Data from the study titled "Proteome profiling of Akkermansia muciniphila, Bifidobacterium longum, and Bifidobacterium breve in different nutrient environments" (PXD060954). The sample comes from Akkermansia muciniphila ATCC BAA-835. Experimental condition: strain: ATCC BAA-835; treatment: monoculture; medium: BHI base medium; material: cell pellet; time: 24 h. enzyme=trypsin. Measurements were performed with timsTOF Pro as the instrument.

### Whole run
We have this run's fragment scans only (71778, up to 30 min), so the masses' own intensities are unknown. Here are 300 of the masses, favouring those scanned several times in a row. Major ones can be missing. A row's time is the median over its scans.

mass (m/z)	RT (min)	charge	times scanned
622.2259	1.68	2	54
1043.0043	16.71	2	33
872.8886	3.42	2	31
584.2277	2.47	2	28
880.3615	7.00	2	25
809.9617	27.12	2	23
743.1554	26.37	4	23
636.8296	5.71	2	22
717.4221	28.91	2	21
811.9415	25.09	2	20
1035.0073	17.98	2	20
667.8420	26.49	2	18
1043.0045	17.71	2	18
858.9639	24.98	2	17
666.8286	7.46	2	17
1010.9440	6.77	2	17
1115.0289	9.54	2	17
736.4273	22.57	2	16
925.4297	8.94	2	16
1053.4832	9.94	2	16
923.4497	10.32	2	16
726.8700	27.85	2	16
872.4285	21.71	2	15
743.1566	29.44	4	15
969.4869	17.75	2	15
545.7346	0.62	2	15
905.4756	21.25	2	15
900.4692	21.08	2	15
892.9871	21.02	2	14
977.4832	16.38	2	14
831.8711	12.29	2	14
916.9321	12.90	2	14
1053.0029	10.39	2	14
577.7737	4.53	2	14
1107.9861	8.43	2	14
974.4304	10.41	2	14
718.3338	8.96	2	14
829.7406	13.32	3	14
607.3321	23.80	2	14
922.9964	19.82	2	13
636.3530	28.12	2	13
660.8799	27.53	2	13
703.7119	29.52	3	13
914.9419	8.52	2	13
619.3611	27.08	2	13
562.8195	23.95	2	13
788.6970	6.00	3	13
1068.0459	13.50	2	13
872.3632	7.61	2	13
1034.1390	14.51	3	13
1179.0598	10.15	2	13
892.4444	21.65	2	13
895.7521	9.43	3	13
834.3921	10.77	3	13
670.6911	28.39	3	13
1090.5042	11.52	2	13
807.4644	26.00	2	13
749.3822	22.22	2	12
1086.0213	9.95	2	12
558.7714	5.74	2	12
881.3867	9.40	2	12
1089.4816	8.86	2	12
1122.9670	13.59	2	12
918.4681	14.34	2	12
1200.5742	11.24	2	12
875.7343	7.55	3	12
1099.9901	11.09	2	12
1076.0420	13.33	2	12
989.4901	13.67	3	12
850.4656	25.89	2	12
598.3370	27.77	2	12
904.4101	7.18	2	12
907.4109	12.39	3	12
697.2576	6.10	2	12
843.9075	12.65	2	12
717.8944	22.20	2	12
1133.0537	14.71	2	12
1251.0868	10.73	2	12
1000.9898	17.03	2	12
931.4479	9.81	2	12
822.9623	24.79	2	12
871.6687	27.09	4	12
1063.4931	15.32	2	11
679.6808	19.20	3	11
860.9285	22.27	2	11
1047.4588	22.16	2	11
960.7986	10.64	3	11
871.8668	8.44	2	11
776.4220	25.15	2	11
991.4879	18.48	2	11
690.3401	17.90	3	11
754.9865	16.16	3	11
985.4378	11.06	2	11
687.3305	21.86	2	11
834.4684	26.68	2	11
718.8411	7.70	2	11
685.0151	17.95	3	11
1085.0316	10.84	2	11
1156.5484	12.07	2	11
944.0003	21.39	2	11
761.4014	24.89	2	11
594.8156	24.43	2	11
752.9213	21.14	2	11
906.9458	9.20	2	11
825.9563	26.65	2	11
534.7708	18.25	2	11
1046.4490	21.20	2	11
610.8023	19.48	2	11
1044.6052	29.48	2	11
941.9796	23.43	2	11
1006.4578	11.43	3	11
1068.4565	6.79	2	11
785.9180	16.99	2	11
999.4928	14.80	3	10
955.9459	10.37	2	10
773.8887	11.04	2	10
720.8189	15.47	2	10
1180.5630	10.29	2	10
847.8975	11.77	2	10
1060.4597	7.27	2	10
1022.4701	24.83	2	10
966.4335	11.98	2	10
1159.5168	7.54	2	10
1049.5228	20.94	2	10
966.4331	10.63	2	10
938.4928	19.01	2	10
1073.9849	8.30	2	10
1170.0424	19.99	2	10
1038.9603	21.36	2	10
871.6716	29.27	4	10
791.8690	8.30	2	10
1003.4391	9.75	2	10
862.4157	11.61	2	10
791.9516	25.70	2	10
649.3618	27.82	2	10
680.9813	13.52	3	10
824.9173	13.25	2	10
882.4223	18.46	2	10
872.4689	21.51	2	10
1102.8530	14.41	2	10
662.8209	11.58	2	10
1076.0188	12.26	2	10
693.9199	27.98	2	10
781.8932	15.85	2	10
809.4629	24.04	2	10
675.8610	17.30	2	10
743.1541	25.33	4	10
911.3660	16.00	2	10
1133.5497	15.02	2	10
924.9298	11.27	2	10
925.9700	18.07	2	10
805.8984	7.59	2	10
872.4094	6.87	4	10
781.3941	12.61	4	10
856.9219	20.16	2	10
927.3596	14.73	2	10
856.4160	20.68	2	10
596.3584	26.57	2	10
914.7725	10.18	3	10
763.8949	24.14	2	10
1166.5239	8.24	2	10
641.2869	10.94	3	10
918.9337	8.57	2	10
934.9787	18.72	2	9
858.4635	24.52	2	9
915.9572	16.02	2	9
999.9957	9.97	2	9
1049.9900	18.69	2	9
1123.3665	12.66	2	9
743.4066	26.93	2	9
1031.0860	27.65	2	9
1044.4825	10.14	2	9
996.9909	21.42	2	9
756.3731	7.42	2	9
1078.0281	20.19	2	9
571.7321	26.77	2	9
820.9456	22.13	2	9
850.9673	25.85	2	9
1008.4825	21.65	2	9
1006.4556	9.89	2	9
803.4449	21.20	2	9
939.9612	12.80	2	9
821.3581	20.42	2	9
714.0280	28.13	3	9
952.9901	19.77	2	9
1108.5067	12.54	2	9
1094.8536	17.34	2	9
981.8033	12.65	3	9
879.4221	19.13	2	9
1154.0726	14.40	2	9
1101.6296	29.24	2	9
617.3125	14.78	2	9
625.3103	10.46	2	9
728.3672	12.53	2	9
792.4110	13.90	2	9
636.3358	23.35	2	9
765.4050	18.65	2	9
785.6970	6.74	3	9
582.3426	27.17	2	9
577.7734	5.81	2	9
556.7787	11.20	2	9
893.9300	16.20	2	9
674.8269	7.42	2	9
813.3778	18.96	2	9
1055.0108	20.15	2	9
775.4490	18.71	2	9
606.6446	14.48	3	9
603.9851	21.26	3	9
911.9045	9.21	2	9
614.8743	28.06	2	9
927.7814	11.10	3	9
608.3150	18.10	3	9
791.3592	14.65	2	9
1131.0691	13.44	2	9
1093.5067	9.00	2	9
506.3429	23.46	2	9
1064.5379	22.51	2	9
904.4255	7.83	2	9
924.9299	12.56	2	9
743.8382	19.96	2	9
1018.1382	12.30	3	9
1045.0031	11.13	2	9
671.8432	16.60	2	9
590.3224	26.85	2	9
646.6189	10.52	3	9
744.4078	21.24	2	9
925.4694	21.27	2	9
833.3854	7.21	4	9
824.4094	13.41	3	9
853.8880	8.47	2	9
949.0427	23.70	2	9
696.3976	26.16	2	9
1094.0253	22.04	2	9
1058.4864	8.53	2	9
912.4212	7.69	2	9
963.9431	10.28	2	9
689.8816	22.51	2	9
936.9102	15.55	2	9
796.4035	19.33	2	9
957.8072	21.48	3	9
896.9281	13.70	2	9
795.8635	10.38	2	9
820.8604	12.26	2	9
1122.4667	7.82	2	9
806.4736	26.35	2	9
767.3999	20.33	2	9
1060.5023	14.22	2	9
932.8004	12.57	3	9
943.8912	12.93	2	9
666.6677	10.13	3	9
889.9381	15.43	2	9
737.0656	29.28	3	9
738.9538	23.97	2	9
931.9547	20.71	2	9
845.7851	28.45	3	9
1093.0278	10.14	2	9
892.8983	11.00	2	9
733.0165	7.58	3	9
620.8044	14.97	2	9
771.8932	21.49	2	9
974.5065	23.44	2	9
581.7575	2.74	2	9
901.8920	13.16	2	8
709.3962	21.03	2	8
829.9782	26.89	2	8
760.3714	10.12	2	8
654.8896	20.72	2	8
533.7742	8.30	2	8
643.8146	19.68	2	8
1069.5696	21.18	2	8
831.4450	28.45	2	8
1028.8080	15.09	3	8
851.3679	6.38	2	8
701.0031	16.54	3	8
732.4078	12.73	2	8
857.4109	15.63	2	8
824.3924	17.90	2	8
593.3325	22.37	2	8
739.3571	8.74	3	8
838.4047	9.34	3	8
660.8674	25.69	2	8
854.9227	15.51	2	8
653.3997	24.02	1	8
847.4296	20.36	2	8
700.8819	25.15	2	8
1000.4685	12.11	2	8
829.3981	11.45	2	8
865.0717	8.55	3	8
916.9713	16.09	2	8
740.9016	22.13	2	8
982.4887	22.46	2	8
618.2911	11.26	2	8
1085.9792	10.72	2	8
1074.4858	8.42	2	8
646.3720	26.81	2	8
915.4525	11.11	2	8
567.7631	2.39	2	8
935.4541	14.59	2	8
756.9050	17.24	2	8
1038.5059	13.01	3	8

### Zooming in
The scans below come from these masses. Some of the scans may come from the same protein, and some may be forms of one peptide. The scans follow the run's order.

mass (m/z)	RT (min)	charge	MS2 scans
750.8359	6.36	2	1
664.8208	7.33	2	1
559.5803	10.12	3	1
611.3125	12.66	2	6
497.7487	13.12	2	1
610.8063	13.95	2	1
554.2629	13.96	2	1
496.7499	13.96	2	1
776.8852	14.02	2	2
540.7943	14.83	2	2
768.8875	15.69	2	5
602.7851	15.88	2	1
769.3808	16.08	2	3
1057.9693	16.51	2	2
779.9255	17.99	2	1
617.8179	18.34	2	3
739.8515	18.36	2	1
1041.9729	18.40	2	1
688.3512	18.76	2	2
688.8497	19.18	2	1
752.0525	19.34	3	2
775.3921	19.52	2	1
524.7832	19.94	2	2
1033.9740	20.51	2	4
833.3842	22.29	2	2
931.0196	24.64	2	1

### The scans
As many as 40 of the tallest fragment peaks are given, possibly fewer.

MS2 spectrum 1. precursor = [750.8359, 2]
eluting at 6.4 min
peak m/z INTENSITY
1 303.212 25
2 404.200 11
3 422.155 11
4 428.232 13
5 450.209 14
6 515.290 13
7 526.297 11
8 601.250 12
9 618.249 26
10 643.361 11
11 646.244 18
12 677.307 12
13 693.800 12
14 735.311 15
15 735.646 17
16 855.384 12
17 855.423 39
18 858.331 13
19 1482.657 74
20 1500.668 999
Suggested sequence: EEYSHPDQPDKR
Estimated probability: 90%
Protein: Sulfatase-modifying factor enzyme-like domain-containing protein (Amuc_1788, B2UMQ0)
Assignments: [(303.212, "y2"), (422.155, "b3"), (515.290, "y4"), (618.249, "a5"), (643.361, "y5"), (646.244, "b5"), (677.307, "y11-H2O++"), (855.423, "y7"), (858.331, "b7"), (1500.668, "precursor")]

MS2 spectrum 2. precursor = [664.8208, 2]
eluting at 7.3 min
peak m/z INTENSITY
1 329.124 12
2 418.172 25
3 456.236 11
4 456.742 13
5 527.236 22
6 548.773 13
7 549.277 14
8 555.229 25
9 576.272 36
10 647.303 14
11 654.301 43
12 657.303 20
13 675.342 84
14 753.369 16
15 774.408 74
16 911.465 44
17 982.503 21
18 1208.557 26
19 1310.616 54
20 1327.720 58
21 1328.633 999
Suggested sequence: MTNAHVVSNAER
Estimated probability: 99%
Protein: 2-alkenal reductase (Amuc_0669, B2UPX1)
Assignments: [(329.124, "b3-H2O"), (418.172, "b4"), (456.236, "y8++"), (527.236, "a5"), (548.773, "y10++"), (549.277, "y10++ iso1"), (555.229, "b5"), (576.272, "y5"), (654.301, "b6"), (675.342, "y6"), (753.369, "b7"), (774.408, "y7"), (911.465, "y8"), (982.503, "y9"), (1328.633, "precursor")]

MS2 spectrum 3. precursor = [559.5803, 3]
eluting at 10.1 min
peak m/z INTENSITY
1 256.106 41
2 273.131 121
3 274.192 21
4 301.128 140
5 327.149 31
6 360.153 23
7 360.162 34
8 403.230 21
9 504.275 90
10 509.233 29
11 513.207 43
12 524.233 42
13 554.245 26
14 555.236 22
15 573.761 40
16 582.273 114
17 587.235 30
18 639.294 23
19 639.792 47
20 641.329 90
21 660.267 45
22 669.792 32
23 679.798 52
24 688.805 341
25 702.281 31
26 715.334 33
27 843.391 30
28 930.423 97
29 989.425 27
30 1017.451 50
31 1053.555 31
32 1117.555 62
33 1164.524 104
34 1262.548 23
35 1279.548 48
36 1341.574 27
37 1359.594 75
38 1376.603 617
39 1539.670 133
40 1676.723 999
Suggested sequence: HYPDFSSSDHTEVR
Estimated probability: 99%
Protein: Sulfatase-modifying factor enzyme-like domain-containing protein (Amuc_1788, B2UMQ0)
Assignments: [(273.131, "a2"), (301.128, "b2"), (360.153, "int PDF"), (403.230, "y3"), (504.275, "y4"), (509.233, "y9++"), (513.207, "b4"), (573.761, "y10-H2O++"), (587.235, "b10++"), (641.329, "y5"), (660.267, "b5"), (679.798, "y12-H2O++"), (688.805, "y12++"), (702.281, "b12++"), (843.391, "y7"), (930.423, "y8"), (1017.451, "y9"), (1164.524, "y10"), (1279.548, "y11"), (1359.594, "y12-NH3"), (1376.603, "y12"), (1539.670, "y13"), (1676.723, "precursor")]

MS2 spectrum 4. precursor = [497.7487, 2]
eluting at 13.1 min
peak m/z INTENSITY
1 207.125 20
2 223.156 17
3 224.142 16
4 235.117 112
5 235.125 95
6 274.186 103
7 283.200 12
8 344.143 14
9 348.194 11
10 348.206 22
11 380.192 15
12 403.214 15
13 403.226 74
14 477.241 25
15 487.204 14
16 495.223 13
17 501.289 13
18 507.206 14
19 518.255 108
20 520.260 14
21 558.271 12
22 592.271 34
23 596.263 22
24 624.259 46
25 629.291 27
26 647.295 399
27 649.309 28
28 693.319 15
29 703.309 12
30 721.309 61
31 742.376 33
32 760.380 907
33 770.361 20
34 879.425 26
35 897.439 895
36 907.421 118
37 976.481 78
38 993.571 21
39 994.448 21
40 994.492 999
Suggested sequence: PHLEDEVR
Estimated probability: 99%
Protein: 2-alkenal reductase (Amuc_0669, B2UPX1)
Assignments: [(207.125, "a2"), (235.117, "b2"), (274.186, "y2"), (344.143, "int DEV"), (380.192, "int HLE"), (403.226, "y3"), (477.241, "b4"), (487.204, "int LEDE"), (518.255, "y4"), (592.271, "b5"), (629.291, "y5-H2O"), (647.295, "y5"), (693.319, "a6"), (721.309, "b6"), (742.376, "y6-H2O"), (760.380, "y6"), (879.425, "y7-H2O"), (897.439, "y7"), (994.492, "precursor")]

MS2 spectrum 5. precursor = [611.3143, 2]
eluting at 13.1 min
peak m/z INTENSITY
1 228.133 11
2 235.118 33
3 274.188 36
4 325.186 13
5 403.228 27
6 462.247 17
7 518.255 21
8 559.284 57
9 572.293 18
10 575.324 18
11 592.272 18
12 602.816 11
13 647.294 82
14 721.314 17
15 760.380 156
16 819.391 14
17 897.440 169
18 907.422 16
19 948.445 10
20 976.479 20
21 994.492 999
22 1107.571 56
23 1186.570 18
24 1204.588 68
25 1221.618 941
Against scan 4, the neutral mass is about 227.13 Da heavier. The peaks in common include scan 4's y2, y3, y4, y5, y6 and y7. Moved by the same mass: that scan's b2 to 462.247 (b4 here), b5 to 819.391 (b7 here), b6 to 948.445 (b8 here).
Suggested sequence: NLPHLEDEVR
Estimated probability: 99%
Protein: 2-alkenal reductase (Amuc_0669, B2UPX1)
Assignments: [(228.133, "b2"), (235.118, "int PH"), (274.188, "y2"), (325.186, "b3"), (403.228, "y3"), (462.247, "b4"), (518.255, "y4"), (575.324, "b5"), (592.272, "int PHLED"), (647.294, "y5"), (721.314, "int PHLEDE"), (760.380, "y6"), (819.391, "b7"), (897.440, "y7"), (948.445, "b8"), (976.479, "y8-H2O"), (994.492, "y8"), (1107.571, "y9"), (1221.618, "precursor")]

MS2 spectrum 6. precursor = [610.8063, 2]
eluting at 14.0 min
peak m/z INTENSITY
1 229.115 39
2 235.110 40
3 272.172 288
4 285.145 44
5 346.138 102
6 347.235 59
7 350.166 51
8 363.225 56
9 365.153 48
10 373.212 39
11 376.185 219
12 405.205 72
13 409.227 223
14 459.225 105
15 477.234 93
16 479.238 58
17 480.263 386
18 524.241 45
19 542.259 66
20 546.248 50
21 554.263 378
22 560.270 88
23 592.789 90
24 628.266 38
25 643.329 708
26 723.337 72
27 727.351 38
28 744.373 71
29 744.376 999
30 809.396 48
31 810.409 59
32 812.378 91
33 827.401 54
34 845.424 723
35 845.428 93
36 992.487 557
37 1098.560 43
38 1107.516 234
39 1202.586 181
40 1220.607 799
Suggested sequence: IDFTTYAHPR
Estimated probability: 99%
Protein: 2-alkenal reductase (Amuc_0669, B2UPX1)
Assignments: [(229.115, "b2"), (272.172, "y2"), (376.185, "b3"), (409.227, "y3"), (459.225, "b4-H2O"), (477.234, "b4"), (480.263, "y4"), (554.263, "y9++"), (560.270, "b5-H2O"), (643.329, "y5"), (723.337, "b6-H2O"), (727.351, "y6-NH3"), (744.376, "y6"), (812.378, "b7"), (827.401, "y7-H2O"), (845.428, "y7"), (992.487, "y8"), (1107.516, "y9"), (1220.607, "precursor")]

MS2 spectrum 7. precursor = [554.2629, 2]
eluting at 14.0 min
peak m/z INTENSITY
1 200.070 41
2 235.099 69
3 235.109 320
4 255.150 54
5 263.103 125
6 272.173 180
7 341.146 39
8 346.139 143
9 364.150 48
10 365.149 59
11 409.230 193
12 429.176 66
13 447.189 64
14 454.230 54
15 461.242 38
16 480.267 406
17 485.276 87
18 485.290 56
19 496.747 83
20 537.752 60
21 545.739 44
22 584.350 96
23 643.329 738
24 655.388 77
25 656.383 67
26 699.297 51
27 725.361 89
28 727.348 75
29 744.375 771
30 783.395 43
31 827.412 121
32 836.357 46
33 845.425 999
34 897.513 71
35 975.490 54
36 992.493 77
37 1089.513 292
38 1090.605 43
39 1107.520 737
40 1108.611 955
Against scan 6, the neutral mass is about 113.09 Da lighter. Shared peaks include that scan's y2, y3, y4, y5, y6, y7 and y8. Shifted by that mass: that scan's b3 to 263.103 (b2 here), b4 to 364.150 (b3 here), b7 to 699.297 (b6 here).
Suggested sequence: DFTTYAHPR
Estimated probability: 99%
Protein: 2-alkenal reductase (Amuc_0669, B2UPX1)
Assignments: [(235.109, "a2"), (263.103, "b2"), (272.173, "y2"), (346.139, "b3-H2O"), (364.150, "b3"), (409.230, "y3"), (447.189, "b4-H2O"), (480.267, "y4"), (496.747, "y8++"), (643.329, "y5"), (699.297, "b6"), (727.348, "y6-NH3"), (744.375, "y6"), (827.412, "y7-H2O"), (836.357, "b7"), (845.425, "y7"), (992.493, "y8"), (1107.520, "precursor")]

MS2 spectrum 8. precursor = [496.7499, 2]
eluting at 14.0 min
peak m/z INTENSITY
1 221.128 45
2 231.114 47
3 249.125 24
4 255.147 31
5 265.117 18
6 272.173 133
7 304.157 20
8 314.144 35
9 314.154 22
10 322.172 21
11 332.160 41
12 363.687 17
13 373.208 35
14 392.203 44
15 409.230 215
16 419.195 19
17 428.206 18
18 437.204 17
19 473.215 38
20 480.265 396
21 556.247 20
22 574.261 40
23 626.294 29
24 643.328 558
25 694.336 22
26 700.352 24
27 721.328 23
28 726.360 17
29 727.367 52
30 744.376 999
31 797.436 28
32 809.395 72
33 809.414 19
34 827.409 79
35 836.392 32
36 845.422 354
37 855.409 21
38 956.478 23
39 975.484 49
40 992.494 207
Compared with scan 7, this peptide measures about 115.03 Da lighter. Shared peaks include scan 7's y2, y3, y4, y5, y6 and y7. Moved by the same mass: scan 7's b3 to 249.125 (b2 here), b7 to 721.328 (b6 here).
Suggested sequence: FTTYAHPR
Estimated probability: 99%
Protein: 2-alkenal reductase (Amuc_0669, B2UPX1)
Assignments: [(221.128, "a2"), (231.114, "b2-H2O"), (249.125, "b2"), (255.147, "y2-NH3"), (265.117, "int TY"), (272.173, "y2"), (322.172, "y5++"), (332.160, "b3-H2O"), (363.687, "y6-H2O++"), (392.203, "y3-NH3"), (409.230, "y3"), (437.204, "int TTYA"), (473.215, "int TYAH"), (480.265, "y4"), (626.294, "y5-NH3"), (643.328, "y5"), (721.328, "b6"), (726.360, "y6-H2O"), (744.376, "y6"), (827.409, "y7-H2O"), (845.422, "y7"), (992.494, "precursor")]

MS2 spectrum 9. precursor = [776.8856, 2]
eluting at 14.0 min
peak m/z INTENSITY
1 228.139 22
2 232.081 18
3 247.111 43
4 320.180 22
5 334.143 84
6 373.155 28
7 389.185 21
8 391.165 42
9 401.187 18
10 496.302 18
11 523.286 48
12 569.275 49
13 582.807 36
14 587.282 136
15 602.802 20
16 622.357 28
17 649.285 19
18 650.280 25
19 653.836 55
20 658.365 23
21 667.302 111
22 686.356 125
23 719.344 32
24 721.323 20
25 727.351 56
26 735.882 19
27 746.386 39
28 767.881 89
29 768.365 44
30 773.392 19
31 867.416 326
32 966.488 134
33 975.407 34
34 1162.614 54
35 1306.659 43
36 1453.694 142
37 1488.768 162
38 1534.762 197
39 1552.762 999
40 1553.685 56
Suggested sequence: VM[+15.9949]SGPVVSINDQYK
Estimated probability: 99%
Protein: 2-alkenal reductase (Amuc_0669, B2UPX1)
Assignments: [(247.111, "b2"), (334.143, "b3"), (373.155, "b4-H2O"), (391.165, "b4"), (523.286, "b6-CH4SO"), (569.275, "b6-H2O"), (587.282, "b6"), (622.357, "b7-CH4SO"), (649.285, "y5-H2O"), (650.280, "y5-NH3"), (653.836, "y12++"), (667.302, "y5"), (686.356, "b7"), (727.351, "y13++"), (767.881, "precursor-H2O++"), (768.365, "precursor-NH3++"), (773.392, "b8"), (867.416, "y7"), (966.488, "y8"), (1162.614, "y10"), (1306.659, "y12"), (1453.694, "y13"), (1552.762, "precursor")]

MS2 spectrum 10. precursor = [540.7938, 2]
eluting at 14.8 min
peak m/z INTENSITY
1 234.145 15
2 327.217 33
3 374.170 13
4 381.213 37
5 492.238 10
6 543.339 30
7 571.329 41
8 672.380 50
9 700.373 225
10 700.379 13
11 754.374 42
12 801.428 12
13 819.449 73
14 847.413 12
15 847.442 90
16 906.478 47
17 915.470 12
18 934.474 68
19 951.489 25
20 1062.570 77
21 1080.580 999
Suggested sequence: GIRPFEFSK
Estimated probability: 99%
Protein: 2-alkenal reductase (Amuc_0669, B2UPX1)
Assignments: [(234.145, "y2"), (327.217, "b3"), (381.213, "y3"), (492.238, "y4-H2O"), (543.339, "a5"), (571.329, "b5"), (672.380, "a6"), (700.379, "b6"), (754.374, "y6"), (819.449, "a7"), (847.442, "b7"), (906.478, "a8"), (934.474, "b8"), (1080.580, "precursor")]

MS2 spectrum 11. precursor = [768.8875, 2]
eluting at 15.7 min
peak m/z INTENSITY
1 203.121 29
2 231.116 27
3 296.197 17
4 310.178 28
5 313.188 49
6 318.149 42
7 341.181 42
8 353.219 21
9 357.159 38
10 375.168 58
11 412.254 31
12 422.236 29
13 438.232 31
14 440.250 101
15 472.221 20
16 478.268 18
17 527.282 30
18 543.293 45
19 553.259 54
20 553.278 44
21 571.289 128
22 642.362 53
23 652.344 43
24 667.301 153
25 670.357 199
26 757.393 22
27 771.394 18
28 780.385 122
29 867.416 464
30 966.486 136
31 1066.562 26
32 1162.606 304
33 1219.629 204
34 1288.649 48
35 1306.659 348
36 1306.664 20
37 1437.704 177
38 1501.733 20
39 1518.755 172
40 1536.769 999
Relative to scan 9, the neutral mass is about 16.00 Da lighter. Recurring here: that scan's y5, y7, y8, y10 and y12. Shifted by that mass: that scan's b2 to 231.116, b3 to 318.149, b4 to 375.168, b6 to 571.289, b7 to 670.357.
Suggested sequence: VMSGPVVSINDQYK
Estimated probability: 99%
Protein: 2-alkenal reductase (Amuc_0669, B2UPX1)
Assignments: [(203.121, "a2"), (231.116, "b2"), (296.197, "int PVV"), (310.178, "y2"), (318.149, "b3"), (341.181, "int SGPV"), (353.219, "int GPVV"), (357.159, "b4-H2O"), (375.168, "b4"), (438.232, "y3"), (472.221, "b5"), (543.293, "a6"), (553.259, "y4"), (553.278, "b6-H2O"), (571.289, "b6"), (642.362, "a7"), (652.344, "b7-H2O"), (667.301, "y5"), (670.357, "b7"), (757.393, "b8"), (780.385, "y6"), (867.416, "y7"), (966.486, "y8"), (1162.606, "y10"), (1219.629, "y11"), (1288.649, "y12-H2O"), (1306.664, "y12"), (1437.704, "y13"), (1536.769, "precursor")]

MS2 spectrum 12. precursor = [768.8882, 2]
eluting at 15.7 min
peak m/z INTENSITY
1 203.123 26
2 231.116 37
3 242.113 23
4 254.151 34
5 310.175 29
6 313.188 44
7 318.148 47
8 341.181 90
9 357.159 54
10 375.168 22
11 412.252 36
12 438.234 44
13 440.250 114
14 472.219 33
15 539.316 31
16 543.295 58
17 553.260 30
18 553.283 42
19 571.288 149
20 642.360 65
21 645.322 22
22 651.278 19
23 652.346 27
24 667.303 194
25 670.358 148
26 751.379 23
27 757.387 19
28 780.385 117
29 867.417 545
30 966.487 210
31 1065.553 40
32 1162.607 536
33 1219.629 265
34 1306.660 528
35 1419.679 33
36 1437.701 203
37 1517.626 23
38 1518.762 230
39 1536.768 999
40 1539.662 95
Same precursor as scan 11 and at about the same time. Shared peaks include that scan's y5, y6, y7, y8, y10, y11, y12 and y13.
Suggested sequence: VMSGPVVSINDQYK
Estimated probability: 99%
Protein: 2-alkenal reductase (Amuc_0669, B2UPX1)
Assignments: [(203.123, "a2"), (231.116, "b2"), (242.113, "int SGP"), (254.151, "int GPV"), (310.175, "y2"), (318.148, "b3"), (341.181, "int SGPV"), (357.159, "b4-H2O"), (375.168, "b4"), (438.234, "y3"), (472.219, "b5"), (543.295, "a6"), (553.260, "y4"), (553.283, "b6-H2O"), (571.288, "b6"), (642.360, "a7"), (645.322, "y12-NH3++"), (652.346, "b7-H2O"), (667.303, "y5"), (670.358, "b7"), (757.387, "b8"), (780.385, "y6"), (867.417, "y7"), (966.487, "y8"), (1065.553, "y9"), (1162.607, "y10"), (1219.629, "y11"), (1306.660, "y12"), (1419.679, "y13-H2O"), (1437.701, "y13"), (1536.768, "precursor")]

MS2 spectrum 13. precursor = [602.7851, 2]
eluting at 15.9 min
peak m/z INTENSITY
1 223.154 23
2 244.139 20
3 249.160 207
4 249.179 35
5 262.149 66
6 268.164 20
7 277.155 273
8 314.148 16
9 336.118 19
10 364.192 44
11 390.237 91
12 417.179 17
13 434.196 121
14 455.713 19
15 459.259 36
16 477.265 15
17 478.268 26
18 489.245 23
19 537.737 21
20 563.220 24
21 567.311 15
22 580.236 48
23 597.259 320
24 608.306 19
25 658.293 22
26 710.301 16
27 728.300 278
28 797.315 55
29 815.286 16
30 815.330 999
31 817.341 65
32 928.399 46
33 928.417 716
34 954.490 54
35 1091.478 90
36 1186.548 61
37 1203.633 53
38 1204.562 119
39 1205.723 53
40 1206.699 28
Suggested sequence: IYISMYGDSR
Estimated probability: 99%
Protein: 2-alkenal reductase (Amuc_0669, B2UPX1)
Assignments: [(244.139, "y2-H2O"), (249.160, "a2"), (262.149, "y2"), (277.155, "b2"), (336.118, "int YGD"), (390.237, "b3"), (434.196, "y4"), (459.259, "b4-H2O"), (477.265, "b4"), (580.236, "y5-NH3"), (597.259, "y5"), (608.306, "b5"), (728.300, "y6"), (797.315, "y7-H2O"), (815.330, "y7"), (928.417, "y8"), (1091.478, "y9"), (1204.562, "precursor")]

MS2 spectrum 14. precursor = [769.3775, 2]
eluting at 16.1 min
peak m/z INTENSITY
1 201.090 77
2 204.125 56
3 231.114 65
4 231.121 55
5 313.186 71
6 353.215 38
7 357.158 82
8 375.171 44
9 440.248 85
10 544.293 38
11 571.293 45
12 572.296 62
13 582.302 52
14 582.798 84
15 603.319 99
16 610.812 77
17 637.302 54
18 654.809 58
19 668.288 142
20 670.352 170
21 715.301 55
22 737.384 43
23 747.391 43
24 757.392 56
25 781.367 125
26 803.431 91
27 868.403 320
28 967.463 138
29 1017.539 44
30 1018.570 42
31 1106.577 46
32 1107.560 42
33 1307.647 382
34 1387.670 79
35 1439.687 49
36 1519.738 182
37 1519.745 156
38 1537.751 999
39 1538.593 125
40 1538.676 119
Compared with scan 12, this peptide measures about 0.98 Da heavier. Shared peaks include scan 12's b2, b4, b6, b7 and b8. Shifted by that mass: scan 12's y5 to 668.288, y6 to 781.367, y7 to 868.403, y8 to 967.463, y12 to 1307.647.
Suggested sequence: VMSGPVVSIN[+0.9840]DQYK
Estimated probability: 80%
Could also be: VMSGPVVSINDQ[+0.9840]YK, 10%
Protein: 2-alkenal reductase (Amuc_0669, B2UPX1)
Assignments, taking the likeliest candidate: [(231.114, "b2"), (357.158, "b4-H2O"), (375.171, "b4"), (571.293, "b6"), (582.302, "y10++"), (610.812, "y11++"), (668.288, "y5"), (670.352, "b7"), (757.392, "b8"), (781.367, "y6"), (868.403, "y7"), (967.463, "y8"), (1307.647, "y12"), (1537.751, "precursor")]

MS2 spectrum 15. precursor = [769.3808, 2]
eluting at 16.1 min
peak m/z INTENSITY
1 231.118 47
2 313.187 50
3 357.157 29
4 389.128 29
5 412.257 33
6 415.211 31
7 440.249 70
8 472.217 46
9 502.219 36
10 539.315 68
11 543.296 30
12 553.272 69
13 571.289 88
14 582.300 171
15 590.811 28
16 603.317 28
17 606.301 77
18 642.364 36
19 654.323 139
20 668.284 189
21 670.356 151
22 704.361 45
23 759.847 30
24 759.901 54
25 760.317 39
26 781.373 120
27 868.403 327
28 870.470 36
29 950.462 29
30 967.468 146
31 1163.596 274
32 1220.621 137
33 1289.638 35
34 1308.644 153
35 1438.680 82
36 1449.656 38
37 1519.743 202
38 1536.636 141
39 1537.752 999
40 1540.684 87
Against scan 12, the neutral mass is about 0.99 Da heavier. Shared peaks include scan 12's b2, b5, b6 and b7. Shifted by that mass: scan 12's y5 to 668.284, y6 to 781.373, y7 to 868.403, y8 to 967.468, y10 to 1163.596.
Suggested sequence: VMSGPVVSIN[+0.9840]DQYK
Estimated probability: 80%
Could also be: VMSGPVVSINDQ[+0.9840]YK, 10%
Protein: 2-alkenal reductase (Amuc_0669, B2UPX1)
Assignments, taking the likeliest candidate: [(231.118, "b2"), (357.157, "b4-H2O"), (472.217, "b5"), (543.296, "a6"), (571.289, "b6"), (582.300, "y10++"), (642.364, "a7"), (654.323, "y12++"), (668.284, "y5"), (670.356, "b7"), (781.373, "y6"), (868.403, "y7"), (870.470, "b9"), (950.462, "y8-NH3"), (967.468, "y8"), (1163.596, "y10"), (1220.621, "y11"), (1289.638, "y12-H2O"), (1438.680, "y13"), (1537.752, "precursor")]

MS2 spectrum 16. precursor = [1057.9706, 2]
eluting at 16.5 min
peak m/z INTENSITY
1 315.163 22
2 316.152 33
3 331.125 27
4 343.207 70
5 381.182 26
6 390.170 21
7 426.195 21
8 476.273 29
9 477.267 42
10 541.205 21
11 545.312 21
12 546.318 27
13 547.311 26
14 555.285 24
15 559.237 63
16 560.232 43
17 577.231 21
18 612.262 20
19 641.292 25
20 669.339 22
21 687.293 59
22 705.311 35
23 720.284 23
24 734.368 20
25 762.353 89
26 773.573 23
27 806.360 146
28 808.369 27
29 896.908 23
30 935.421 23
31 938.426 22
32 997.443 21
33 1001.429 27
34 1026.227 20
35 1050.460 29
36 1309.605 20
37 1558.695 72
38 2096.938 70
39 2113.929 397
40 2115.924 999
Suggested sequence: IEM[+15.9949]DSLTPDYATPW[+31.9898]NTGR
Estimated probability: 35%
Protein: 2-alkenal reductase (Amuc_0669, B2UPX1), if the peptide is right
Assignments: [(390.170, "b3"), (705.311, "b6"), (762.353, "y6"), (806.360, "b7"), (1001.429, "y17++")]

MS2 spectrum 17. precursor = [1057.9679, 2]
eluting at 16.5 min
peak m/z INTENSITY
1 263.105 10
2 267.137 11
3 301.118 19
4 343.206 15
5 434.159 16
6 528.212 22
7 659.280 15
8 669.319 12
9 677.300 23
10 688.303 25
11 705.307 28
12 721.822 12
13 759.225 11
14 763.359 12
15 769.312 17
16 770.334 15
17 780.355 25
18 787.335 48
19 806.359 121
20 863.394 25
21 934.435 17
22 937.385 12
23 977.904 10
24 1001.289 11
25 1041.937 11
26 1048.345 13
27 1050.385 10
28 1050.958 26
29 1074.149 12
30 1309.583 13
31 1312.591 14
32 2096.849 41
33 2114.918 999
Suggested sequence: IEM[+15.9949]DSLTPDYATPW[+31.9898]NTGR
Estimated probability: 35%
Protein: 2-alkenal reductase (Amuc_0669, B2UPX1), if the peptide is right
Assignments: [(705.307, "b6"), (806.359, "b7"), (863.394, "y7"), (934.435, "y8"), (1309.583, "y11"), (2114.918, "precursor")]

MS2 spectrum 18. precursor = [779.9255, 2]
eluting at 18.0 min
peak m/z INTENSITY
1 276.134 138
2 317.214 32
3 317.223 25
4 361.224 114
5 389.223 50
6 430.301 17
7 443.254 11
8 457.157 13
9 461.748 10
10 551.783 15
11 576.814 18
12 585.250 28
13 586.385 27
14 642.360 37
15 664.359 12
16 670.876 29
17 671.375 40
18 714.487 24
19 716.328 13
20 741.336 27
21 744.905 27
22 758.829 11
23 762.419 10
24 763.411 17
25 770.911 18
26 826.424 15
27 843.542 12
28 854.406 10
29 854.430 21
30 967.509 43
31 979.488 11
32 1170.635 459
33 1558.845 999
Suggested sequence: AFGLPDDEKGVLIGK
Estimated probability: 99%
Protein: 2-alkenal reductase (Amuc_0669, B2UPX1)
Assignments: [(276.134, "b3"), (317.214, "y3"), (361.224, "a4"), (389.223, "b4"), (430.301, "y4"), (457.157, "int PDDE"), (576.814, "y11-H2O++"), (585.250, "int PDDEK"), (586.385, "y6"), (642.360, "y12++"), (670.876, "y13++"), (671.375, "y13++ iso1"), (714.487, "y7"), (716.328, "b7"), (770.911, "precursor-H2O++"), (843.542, "y8"), (1170.635, "y11"), (1558.845, "precursor")]

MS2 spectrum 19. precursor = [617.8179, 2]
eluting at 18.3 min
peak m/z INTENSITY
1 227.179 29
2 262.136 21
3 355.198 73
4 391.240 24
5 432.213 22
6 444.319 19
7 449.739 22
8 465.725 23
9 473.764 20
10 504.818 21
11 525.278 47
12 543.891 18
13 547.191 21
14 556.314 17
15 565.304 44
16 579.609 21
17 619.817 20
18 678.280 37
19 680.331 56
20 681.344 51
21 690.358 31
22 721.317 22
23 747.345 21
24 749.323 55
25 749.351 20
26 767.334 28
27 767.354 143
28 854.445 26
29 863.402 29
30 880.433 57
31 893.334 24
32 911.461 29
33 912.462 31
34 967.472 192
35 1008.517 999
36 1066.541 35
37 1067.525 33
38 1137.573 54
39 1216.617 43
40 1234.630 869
Suggested sequence: PAVSISDFGVDK
Estimated probability: 75%
Could also be: PAVSLSDFGVDK, 25%
Protein: 2-alkenal reductase (Amuc_0669, B2UPX1)
Assignments, taking the likeliest candidate: [(262.136, "y2"), (355.198, "b4"), (432.213, "y8-NH3++"), (565.304, "y5"), (680.331, "y6"), (749.351, "y7-H2O"), (767.354, "y7"), (863.402, "y8-NH3"), (880.433, "y8"), (967.472, "y9"), (1066.541, "y10"), (1137.573, "y11"), (1234.630, "precursor")]

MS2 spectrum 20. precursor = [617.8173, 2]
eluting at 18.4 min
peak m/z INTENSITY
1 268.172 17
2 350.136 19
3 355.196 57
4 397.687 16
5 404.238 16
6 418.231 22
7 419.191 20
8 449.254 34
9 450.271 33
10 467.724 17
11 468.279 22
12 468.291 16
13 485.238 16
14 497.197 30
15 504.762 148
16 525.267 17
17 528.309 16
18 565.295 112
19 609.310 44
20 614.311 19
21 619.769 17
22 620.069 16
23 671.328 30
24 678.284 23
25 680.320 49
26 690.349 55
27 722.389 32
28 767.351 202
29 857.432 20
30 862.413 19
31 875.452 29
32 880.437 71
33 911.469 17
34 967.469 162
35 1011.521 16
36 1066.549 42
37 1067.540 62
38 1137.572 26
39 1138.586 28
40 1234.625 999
Suggested sequence: PAVSISDFGVDK
Estimated probability: 75%
Could also be: PAVSLSDFGVDK, 25%
Protein: 2-alkenal reductase (Amuc_0669, B2UPX1)
Assignments, taking the likeliest candidate: [(355.196, "b4"), (418.231, "y4"), (419.191, "int DFGV"), (450.271, "b5-H2O"), (468.279, "b5"), (565.295, "y5"), (609.310, "precursor-NH3++"), (680.320, "y6"), (767.351, "y7"), (880.437, "y8"), (967.469, "y9"), (1137.572, "y11"), (1234.625, "precursor")]

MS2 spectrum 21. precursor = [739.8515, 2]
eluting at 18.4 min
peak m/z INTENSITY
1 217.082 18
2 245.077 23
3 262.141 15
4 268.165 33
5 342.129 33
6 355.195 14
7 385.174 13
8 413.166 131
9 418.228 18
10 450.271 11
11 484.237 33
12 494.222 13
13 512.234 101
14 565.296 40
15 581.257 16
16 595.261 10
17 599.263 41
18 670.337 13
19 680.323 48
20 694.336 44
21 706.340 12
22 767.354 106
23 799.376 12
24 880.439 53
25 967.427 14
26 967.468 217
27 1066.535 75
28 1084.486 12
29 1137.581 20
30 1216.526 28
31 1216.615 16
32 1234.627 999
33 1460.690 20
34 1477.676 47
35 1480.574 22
Suggested sequence: DEPAVSISDFGVDK
Estimated probability: 75%
Could also be: DEPAVSLSDFGVDK, 25%
Protein: 2-alkenal reductase (Amuc_0669, B2UPX1)
Assignments, taking the likeliest candidate: [(217.082, "a2"), (245.077, "b2"), (262.141, "y2"), (268.165, "int PAV"), (342.129, "b3"), (355.195, "int PAVS"), (413.166, "b4"), (418.228, "y4"), (484.237, "y9++"), (494.222, "b5-H2O"), (512.234, "b5"), (565.296, "y5"), (581.257, "b6-H2O"), (599.263, "b6"), (680.323, "y6"), (694.336, "b7-H2O"), (767.354, "y7"), (799.376, "b8"), (880.439, "y8"), (967.468, "y9"), (1066.535, "y10"), (1137.581, "y11"), (1216.615, "y12-H2O"), (1234.627, "y12")]

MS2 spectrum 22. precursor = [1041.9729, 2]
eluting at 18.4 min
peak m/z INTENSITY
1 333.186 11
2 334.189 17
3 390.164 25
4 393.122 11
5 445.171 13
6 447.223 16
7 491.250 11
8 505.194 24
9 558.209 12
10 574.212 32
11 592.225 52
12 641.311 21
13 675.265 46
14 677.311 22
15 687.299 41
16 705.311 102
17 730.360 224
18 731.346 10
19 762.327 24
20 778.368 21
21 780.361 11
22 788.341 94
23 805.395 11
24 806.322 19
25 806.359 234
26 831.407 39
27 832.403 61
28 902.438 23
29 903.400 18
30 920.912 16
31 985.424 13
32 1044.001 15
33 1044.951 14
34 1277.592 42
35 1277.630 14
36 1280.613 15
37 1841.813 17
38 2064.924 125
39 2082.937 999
Suggested sequence: IEM[+15.9949]DSLTPDYATPWNTGR
Estimated probability: 99%
Protein: 2-alkenal reductase (Amuc_0669, B2UPX1)
Assignments: [(333.186, "y3"), (390.164, "b3"), (447.223, "y4"), (505.194, "b4"), (574.212, "b5-H2O"), (592.225, "b5"), (641.311, "b6-CH4SO"), (677.311, "a6"), (687.299, "b6-H2O"), (705.311, "b6"), (730.360, "y6"), (788.341, "b7-H2O"), (806.359, "b7"), (831.407, "y7"), (902.438, "y8"), (903.400, "b8"), (920.912, "y16++"), (985.424, "y17++"), (1277.592, "y11"), (2082.937, "precursor")]

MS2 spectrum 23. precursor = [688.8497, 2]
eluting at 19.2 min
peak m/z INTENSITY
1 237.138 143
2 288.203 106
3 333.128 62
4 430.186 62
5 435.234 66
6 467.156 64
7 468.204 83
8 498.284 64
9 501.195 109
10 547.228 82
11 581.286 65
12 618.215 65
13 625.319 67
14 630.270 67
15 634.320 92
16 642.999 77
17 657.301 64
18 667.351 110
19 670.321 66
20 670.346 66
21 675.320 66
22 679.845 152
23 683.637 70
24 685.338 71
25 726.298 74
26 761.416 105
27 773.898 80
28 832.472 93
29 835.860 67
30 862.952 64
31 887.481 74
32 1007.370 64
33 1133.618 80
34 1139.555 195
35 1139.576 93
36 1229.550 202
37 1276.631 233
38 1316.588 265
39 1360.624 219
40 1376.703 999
Suggested sequence: VHEYSLPFDLR as its M+1 isotope
Estimated probability: 35%
Protein: Cytochrome c assembly protein (Amuc_2071, B2UPA9), if the peptide is right
Assignments: [(237.138, "b2"), (288.203, "y2"), (679.845, "precursor-NH3++"), (1139.576, "y9"), (1276.631, "y10")]

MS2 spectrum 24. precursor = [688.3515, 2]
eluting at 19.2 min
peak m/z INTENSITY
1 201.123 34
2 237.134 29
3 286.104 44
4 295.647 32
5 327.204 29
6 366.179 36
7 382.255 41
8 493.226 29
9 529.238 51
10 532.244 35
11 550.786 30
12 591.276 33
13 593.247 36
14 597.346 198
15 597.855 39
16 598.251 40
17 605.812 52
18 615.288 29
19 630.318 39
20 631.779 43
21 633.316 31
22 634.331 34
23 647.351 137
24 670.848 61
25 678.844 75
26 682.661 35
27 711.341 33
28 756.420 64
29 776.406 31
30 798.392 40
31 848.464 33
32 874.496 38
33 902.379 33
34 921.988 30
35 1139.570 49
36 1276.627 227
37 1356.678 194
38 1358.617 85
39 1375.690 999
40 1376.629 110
Suggested sequence: VHEYSLPFDLR
Estimated probability: 99%
Protein: Cytochrome c assembly protein (Amuc_2071, B2UPA9)
Assignments: [(237.134, "b2"), (366.179, "b3"), (529.238, "b4"), (630.318, "y5-NH3"), (647.351, "y5"), (711.341, "b6-H2O"), (1139.570, "y9"), (1276.627, "y10"), (1375.690, "precursor")]

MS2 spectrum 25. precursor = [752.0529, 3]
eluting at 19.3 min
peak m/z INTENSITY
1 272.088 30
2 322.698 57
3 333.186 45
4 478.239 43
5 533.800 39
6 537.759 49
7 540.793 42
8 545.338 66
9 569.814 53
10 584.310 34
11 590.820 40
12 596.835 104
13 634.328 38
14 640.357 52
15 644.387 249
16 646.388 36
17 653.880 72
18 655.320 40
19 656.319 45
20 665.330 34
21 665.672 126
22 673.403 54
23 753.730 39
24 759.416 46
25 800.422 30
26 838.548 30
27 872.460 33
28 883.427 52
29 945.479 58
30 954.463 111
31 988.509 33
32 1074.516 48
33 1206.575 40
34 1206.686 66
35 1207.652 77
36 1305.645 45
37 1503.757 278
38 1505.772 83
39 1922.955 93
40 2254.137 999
Suggested sequence: FIAHDADLALLEADDPRPFK
Estimated probability: 90%
Protein: 2-alkenal reductase (Amuc_0669, B2UPX1)
Assignments: [(322.698, "y5++"), (537.759, "y9++"), (590.820, "b11++"), (644.387, "y5"), (655.320, "b6"), (759.416, "y6"), (800.422, "y14++"), (883.427, "b8"), (945.479, "y8"), (954.463, "b9"), (988.509, "y18-H2O++"), (1074.516, "y9"), (1922.955, "y17"), (2254.137, "precursor")]

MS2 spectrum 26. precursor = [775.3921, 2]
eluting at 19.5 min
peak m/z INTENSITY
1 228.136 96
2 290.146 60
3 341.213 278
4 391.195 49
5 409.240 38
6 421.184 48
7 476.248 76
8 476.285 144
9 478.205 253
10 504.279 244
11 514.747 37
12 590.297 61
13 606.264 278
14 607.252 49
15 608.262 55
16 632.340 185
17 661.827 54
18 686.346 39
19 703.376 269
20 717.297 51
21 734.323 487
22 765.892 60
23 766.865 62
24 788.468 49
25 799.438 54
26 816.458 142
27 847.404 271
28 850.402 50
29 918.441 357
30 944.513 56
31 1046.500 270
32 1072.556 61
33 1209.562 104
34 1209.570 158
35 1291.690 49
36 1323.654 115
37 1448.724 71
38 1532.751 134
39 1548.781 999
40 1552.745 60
Suggested sequence: GGILYQAIQQGMDR
Estimated probability: 99%
Protein: Sulfatase-modifying factor enzyme-like domain-containing protein (Amuc_1788, B2UMQ0)
Assignments: [(228.136, "b3"), (290.146, "y2"), (341.213, "b4"), (421.184, "y3"), (476.248, "int LYQA"), (476.285, "a5"), (478.205, "y4"), (504.279, "b5"), (514.747, "y9-H2O++"), (606.264, "y5"), (632.340, "b6"), (661.827, "y11++"), (686.346, "b7-NH3"), (703.376, "b7"), (717.297, "y6-NH3"), (734.323, "y6"), (788.468, "a8"), (799.438, "b8-NH3"), (816.458, "b8"), (847.404, "y7"), (918.441, "y8"), (944.513, "b9"), (1046.500, "y9"), (1209.570, "y10")]

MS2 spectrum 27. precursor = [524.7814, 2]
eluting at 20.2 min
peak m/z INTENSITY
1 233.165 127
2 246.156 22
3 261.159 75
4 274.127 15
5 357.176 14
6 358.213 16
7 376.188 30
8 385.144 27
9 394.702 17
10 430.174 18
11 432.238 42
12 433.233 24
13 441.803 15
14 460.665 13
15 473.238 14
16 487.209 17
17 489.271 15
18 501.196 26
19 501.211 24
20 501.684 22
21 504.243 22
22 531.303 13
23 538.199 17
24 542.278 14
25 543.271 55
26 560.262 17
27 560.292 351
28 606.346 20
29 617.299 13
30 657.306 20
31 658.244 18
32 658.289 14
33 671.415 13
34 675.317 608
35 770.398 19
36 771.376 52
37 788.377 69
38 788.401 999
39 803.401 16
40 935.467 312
Suggested sequence: LFLDQWAR
Estimated probability: 99%
Protein: Sulfatase-modifying factor enzyme-like domain-containing protein (Amuc_1788, B2UMQ0)
Assignments: [(233.165, "a2"), (246.156, "y2"), (261.159, "b2"), (357.176, "int LDQ"), (376.188, "int FLD"), (394.702, "y6++"), (432.238, "y3"), (489.271, "b4"), (504.243, "int FLDQ"), (542.278, "y4-H2O"), (543.271, "y4-NH3"), (560.292, "y4"), (657.306, "y5-H2O"), (658.289, "y5-NH3"), (675.317, "y5"), (770.398, "y6-H2O"), (771.376, "y6-NH3"), (788.401, "y6"), (803.401, "b6"), (935.467, "y7")]

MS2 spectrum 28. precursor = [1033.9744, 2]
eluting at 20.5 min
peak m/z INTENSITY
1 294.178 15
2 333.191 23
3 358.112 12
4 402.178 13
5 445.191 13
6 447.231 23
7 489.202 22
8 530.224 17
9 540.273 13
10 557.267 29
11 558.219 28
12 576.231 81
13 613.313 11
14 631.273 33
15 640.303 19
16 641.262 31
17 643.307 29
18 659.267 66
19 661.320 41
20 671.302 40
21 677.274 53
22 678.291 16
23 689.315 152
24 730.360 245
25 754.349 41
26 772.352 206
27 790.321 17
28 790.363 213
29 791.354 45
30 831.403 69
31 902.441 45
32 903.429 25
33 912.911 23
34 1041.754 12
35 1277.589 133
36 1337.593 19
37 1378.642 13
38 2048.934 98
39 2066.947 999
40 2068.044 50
Against scan 22, the neutral mass is about 16.00 Da lighter. The peaks in common include scan 22's y3, y4, y6, y7, y8 and y11. Moved by the same mass, divided by the ion's charge: that scan's b4 to 489.202, b5 to 576.231, b6 to 689.315, b7 to 790.363, y16++ to 912.911.
Suggested sequence: IEMDSLTPDYATPWNTGR
Estimated probability: 99%
Protein: 2-alkenal reductase (Amuc_0669, B2UPX1)
Assignments: [(333.191, "y3"), (402.178, "int WNT"), (447.231, "y4"), (489.202, "b4"), (558.219, "b5-H2O"), (576.231, "b5"), (661.320, "a6"), (671.302, "b6-H2O"), (689.315, "b6"), (730.360, "y6"), (772.352, "b7-H2O"), (790.363, "b7"), (831.403, "y7"), (902.441, "y8"), (912.911, "y16++"), (1277.589, "y11"), (1337.593, "b12"), (1378.642, "y12"), (2066.947, "precursor")]

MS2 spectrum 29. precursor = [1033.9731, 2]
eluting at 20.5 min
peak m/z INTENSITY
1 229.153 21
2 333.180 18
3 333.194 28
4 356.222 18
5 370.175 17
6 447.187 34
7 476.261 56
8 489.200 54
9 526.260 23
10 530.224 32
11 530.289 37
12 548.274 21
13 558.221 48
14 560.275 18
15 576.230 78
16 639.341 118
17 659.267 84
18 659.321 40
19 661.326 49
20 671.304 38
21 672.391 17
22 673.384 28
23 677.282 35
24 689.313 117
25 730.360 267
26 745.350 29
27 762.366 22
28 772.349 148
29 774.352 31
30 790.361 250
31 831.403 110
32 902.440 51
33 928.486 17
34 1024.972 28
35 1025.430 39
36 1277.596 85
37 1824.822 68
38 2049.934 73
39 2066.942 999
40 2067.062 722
Same precursor as scan 28 and at about the same time. The peaks in common include that scan's b5, b6, b7, y3, y6, y7, y8 and y11.
Suggested sequence: IEMDSLTPDYATPWNTGR
Estimated probability: 99%
Protein: 2-alkenal reductase (Amuc_0669, B2UPX1)
Assignments: [(333.194, "y3"), (447.187, "int MDSL"), (489.200, "b4"), (558.221, "b5-H2O"), (576.230, "b5"), (671.304, "b6-H2O"), (689.313, "b6"), (730.360, "y6"), (762.366, "a7"), (772.349, "b7-H2O"), (790.361, "b7"), (831.403, "y7"), (902.440, "y8"), (1024.972, "precursor-H2O++"), (1277.596, "y11"), (1824.822, "y16"), (2066.942, "precursor")]

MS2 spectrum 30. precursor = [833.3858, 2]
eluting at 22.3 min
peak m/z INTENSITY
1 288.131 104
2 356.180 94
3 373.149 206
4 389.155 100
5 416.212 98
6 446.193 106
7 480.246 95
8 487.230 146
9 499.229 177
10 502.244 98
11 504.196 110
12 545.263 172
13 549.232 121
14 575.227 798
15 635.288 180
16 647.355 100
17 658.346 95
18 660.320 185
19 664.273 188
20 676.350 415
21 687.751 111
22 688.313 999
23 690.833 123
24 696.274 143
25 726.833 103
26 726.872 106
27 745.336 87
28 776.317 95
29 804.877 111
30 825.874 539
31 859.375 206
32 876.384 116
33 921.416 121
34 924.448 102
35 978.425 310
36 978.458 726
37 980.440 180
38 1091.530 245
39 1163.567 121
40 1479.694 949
Suggested sequence: GEWMALGNMLETGEK
Estimated probability: 99%
Protein: Sulfatase-modifying factor enzyme-like domain-containing protein (Amuc_1788, B2UMQ0)
Assignments: [(373.149, "b3"), (416.212, "y4-H2O"), (502.244, "int WMAL"), (504.196, "b4"), (545.263, "y5-H2O"), (575.227, "b5"), (658.346, "y6-H2O"), (660.320, "a6"), (676.350, "y6"), (688.313, "b6"), (745.336, "b7"), (804.877, "y14++"), (859.375, "b8"), (978.458, "y9"), (1091.530, "y10"), (1479.694, "y13")]

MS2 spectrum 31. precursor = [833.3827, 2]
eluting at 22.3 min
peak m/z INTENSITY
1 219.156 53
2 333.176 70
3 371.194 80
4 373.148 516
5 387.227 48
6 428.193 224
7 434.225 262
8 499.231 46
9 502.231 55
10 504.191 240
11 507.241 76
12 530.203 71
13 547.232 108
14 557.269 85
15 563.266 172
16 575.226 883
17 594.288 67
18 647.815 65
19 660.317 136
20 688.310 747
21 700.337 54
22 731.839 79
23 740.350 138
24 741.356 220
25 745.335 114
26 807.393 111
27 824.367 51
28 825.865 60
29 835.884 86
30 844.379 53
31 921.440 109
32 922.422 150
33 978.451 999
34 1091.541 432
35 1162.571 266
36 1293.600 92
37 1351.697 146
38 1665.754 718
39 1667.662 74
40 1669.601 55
Same precursor as scan 30 and at about the same time. Shared peaks include scan 30's b3, b4, b5, b6, b7, y9 and y10.
Suggested sequence: GEWMALGNMLETGEK
Estimated probability: 99%
Protein: Sulfatase-modifying factor enzyme-like domain-containing protein (Amuc_1788, B2UMQ0)
Assignments: [(333.176, "y3"), (373.148, "b3"), (434.225, "y4"), (504.191, "b4"), (547.232, "a5"), (563.266, "y5"), (575.226, "b5"), (660.317, "a6"), (688.310, "b6"), (731.839, "y13-NH3++"), (740.350, "y13++"), (745.335, "b7"), (807.393, "y7"), (824.367, "precursor-H2O++"), (921.440, "y8"), (978.451, "y9"), (1091.541, "y10"), (1162.571, "y11"), (1293.600, "y12"), (1665.754, "precursor")]

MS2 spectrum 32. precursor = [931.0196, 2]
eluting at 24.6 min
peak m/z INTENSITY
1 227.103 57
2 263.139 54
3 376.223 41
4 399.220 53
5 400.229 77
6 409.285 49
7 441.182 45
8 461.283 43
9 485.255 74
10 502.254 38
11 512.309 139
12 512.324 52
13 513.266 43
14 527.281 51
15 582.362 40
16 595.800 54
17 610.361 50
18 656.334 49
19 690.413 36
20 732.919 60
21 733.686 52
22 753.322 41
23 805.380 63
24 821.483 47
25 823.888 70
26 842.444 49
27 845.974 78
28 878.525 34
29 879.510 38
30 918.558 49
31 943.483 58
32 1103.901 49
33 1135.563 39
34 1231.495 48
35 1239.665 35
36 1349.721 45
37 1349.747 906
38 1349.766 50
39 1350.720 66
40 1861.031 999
Suggested sequence: LGIDLPPLVTPDVPGTTR
Estimated probability: 90%
Protein: Sulfatase-modifying factor enzyme-like domain-containing protein (Amuc_1788, B2UMQ0)
Assignments: [(399.220, "b4"), (512.309, "b5"), (513.266, "y10-NH3++"), (842.444, "y8"), (845.974, "y16++"), (918.558, "b9"), (943.483, "y9"), (1349.747, "y13")]

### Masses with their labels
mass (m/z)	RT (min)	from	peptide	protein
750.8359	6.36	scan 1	EEYSHPDQPDKR	Sulfatase-modifying factor enzyme-like domain-containing protein (B2UMQ0)
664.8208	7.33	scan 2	MTNAHVVSNAER	2-alkenal reductase (B2UPX1)
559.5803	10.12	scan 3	HYPDFSSSDHTEVR	Sulfatase-modifying factor enzyme-like domain-containing protein (B2UMQ0)
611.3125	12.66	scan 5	NLPHLEDEVR	2-alkenal reductase (B2UPX1)
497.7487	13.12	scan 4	PHLEDEVR	2-alkenal reductase (B2UPX1)
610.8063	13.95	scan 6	IDFTTYAHPR	2-alkenal reductase (B2UPX1)
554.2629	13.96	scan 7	DFTTYAHPR	2-alkenal reductase (B2UPX1)
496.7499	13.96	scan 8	FTTYAHPR	2-alkenal reductase (B2UPX1)
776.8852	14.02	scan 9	VM[+15.9949]SGPVVSINDQYK	2-alkenal reductase (B2UPX1)
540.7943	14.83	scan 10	GIRPFEFSK	2-alkenal reductase (B2UPX1)
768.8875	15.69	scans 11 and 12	VMSGPVVSINDQYK	2-alkenal reductase (B2UPX1)
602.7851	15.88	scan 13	IYISMYGDSR	2-alkenal reductase (B2UPX1)
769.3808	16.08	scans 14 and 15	VMSGPVVSIN[+0.9840]DQYK (site uncertain)	2-alkenal reductase (B2UPX1)
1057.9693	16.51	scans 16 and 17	IEM[+15.9949]DSLTPDYATPW[+31.9898]NTGR (only a guess)	2-alkenal reductase (B2UPX1), if the peptide is right
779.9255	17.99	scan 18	AFGLPDDEKGVLIGK	2-alkenal reductase (B2UPX1)
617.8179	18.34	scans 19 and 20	PAVSISDFGVDK (I or L uncertain)	2-alkenal reductase (B2UPX1)
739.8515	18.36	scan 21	DEPAVSISDFGVDK (I or L uncertain)	2-alkenal reductase (B2UPX1)
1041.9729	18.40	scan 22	IEM[+15.9949]DSLTPDYATPWNTGR	2-alkenal reductase (B2UPX1)
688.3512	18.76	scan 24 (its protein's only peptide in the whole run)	VHEYSLPFDLR	Cytochrome c assembly protein (B2UPA9) (rests on one peptide)
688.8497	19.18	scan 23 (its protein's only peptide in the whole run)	VHEYSLPFDLR as its M+1 isotope (only a guess)	Cytochrome c assembly protein (B2UPA9), if the peptide is right (rests on one peptide)
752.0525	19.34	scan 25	FIAHDADLALLEADDPRPFK	2-alkenal reductase (B2UPX1)
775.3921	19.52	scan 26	GGILYQAIQQGMDR	Sulfatase-modifying factor enzyme-like domain-containing protein (B2UMQ0)
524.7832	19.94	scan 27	LFLDQWAR	Sulfatase-modifying factor enzyme-like domain-containing protein (B2UMQ0)
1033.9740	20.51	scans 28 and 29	IEMDSLTPDYATPWNTGR	2-alkenal reductase (B2UPX1)
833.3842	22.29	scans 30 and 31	GEWMALGNMLETGEK	Sulfatase-modifying factor enzyme-like domain-containing protein (B2UMQ0)
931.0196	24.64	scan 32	LGIDLPPLVTPDVPGTTR	Sulfatase-modifying factor enzyme-like domain-containing protein (B2UMQ0)

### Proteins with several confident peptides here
- Scans 1, 3, 26, 27, 30, 31 and 32: 6 peptides of Sulfatase-modifying factor enzyme-like domain-containing protein (Amuc_1788, B2UMQ0). These scans cover residues 22-35, 170-187, 283-296, 319-326, 333-344 and 408-422 of its 507 residues.
- Scans 2, 4, 5, 6, 7, 8, 9, 10, 11, 12, 13, 14, 15, 18, 19, 20, 21, 22, 25, 28 and 29: 14 peptides of 2-alkenal reductase (Amuc_0669, B2UPX1). These scans cover residues 24-51, 56-73, 90-111, 119-157, 178-187 and 271-285 of its 524 residues. Scans 16 and 17 may belong here too.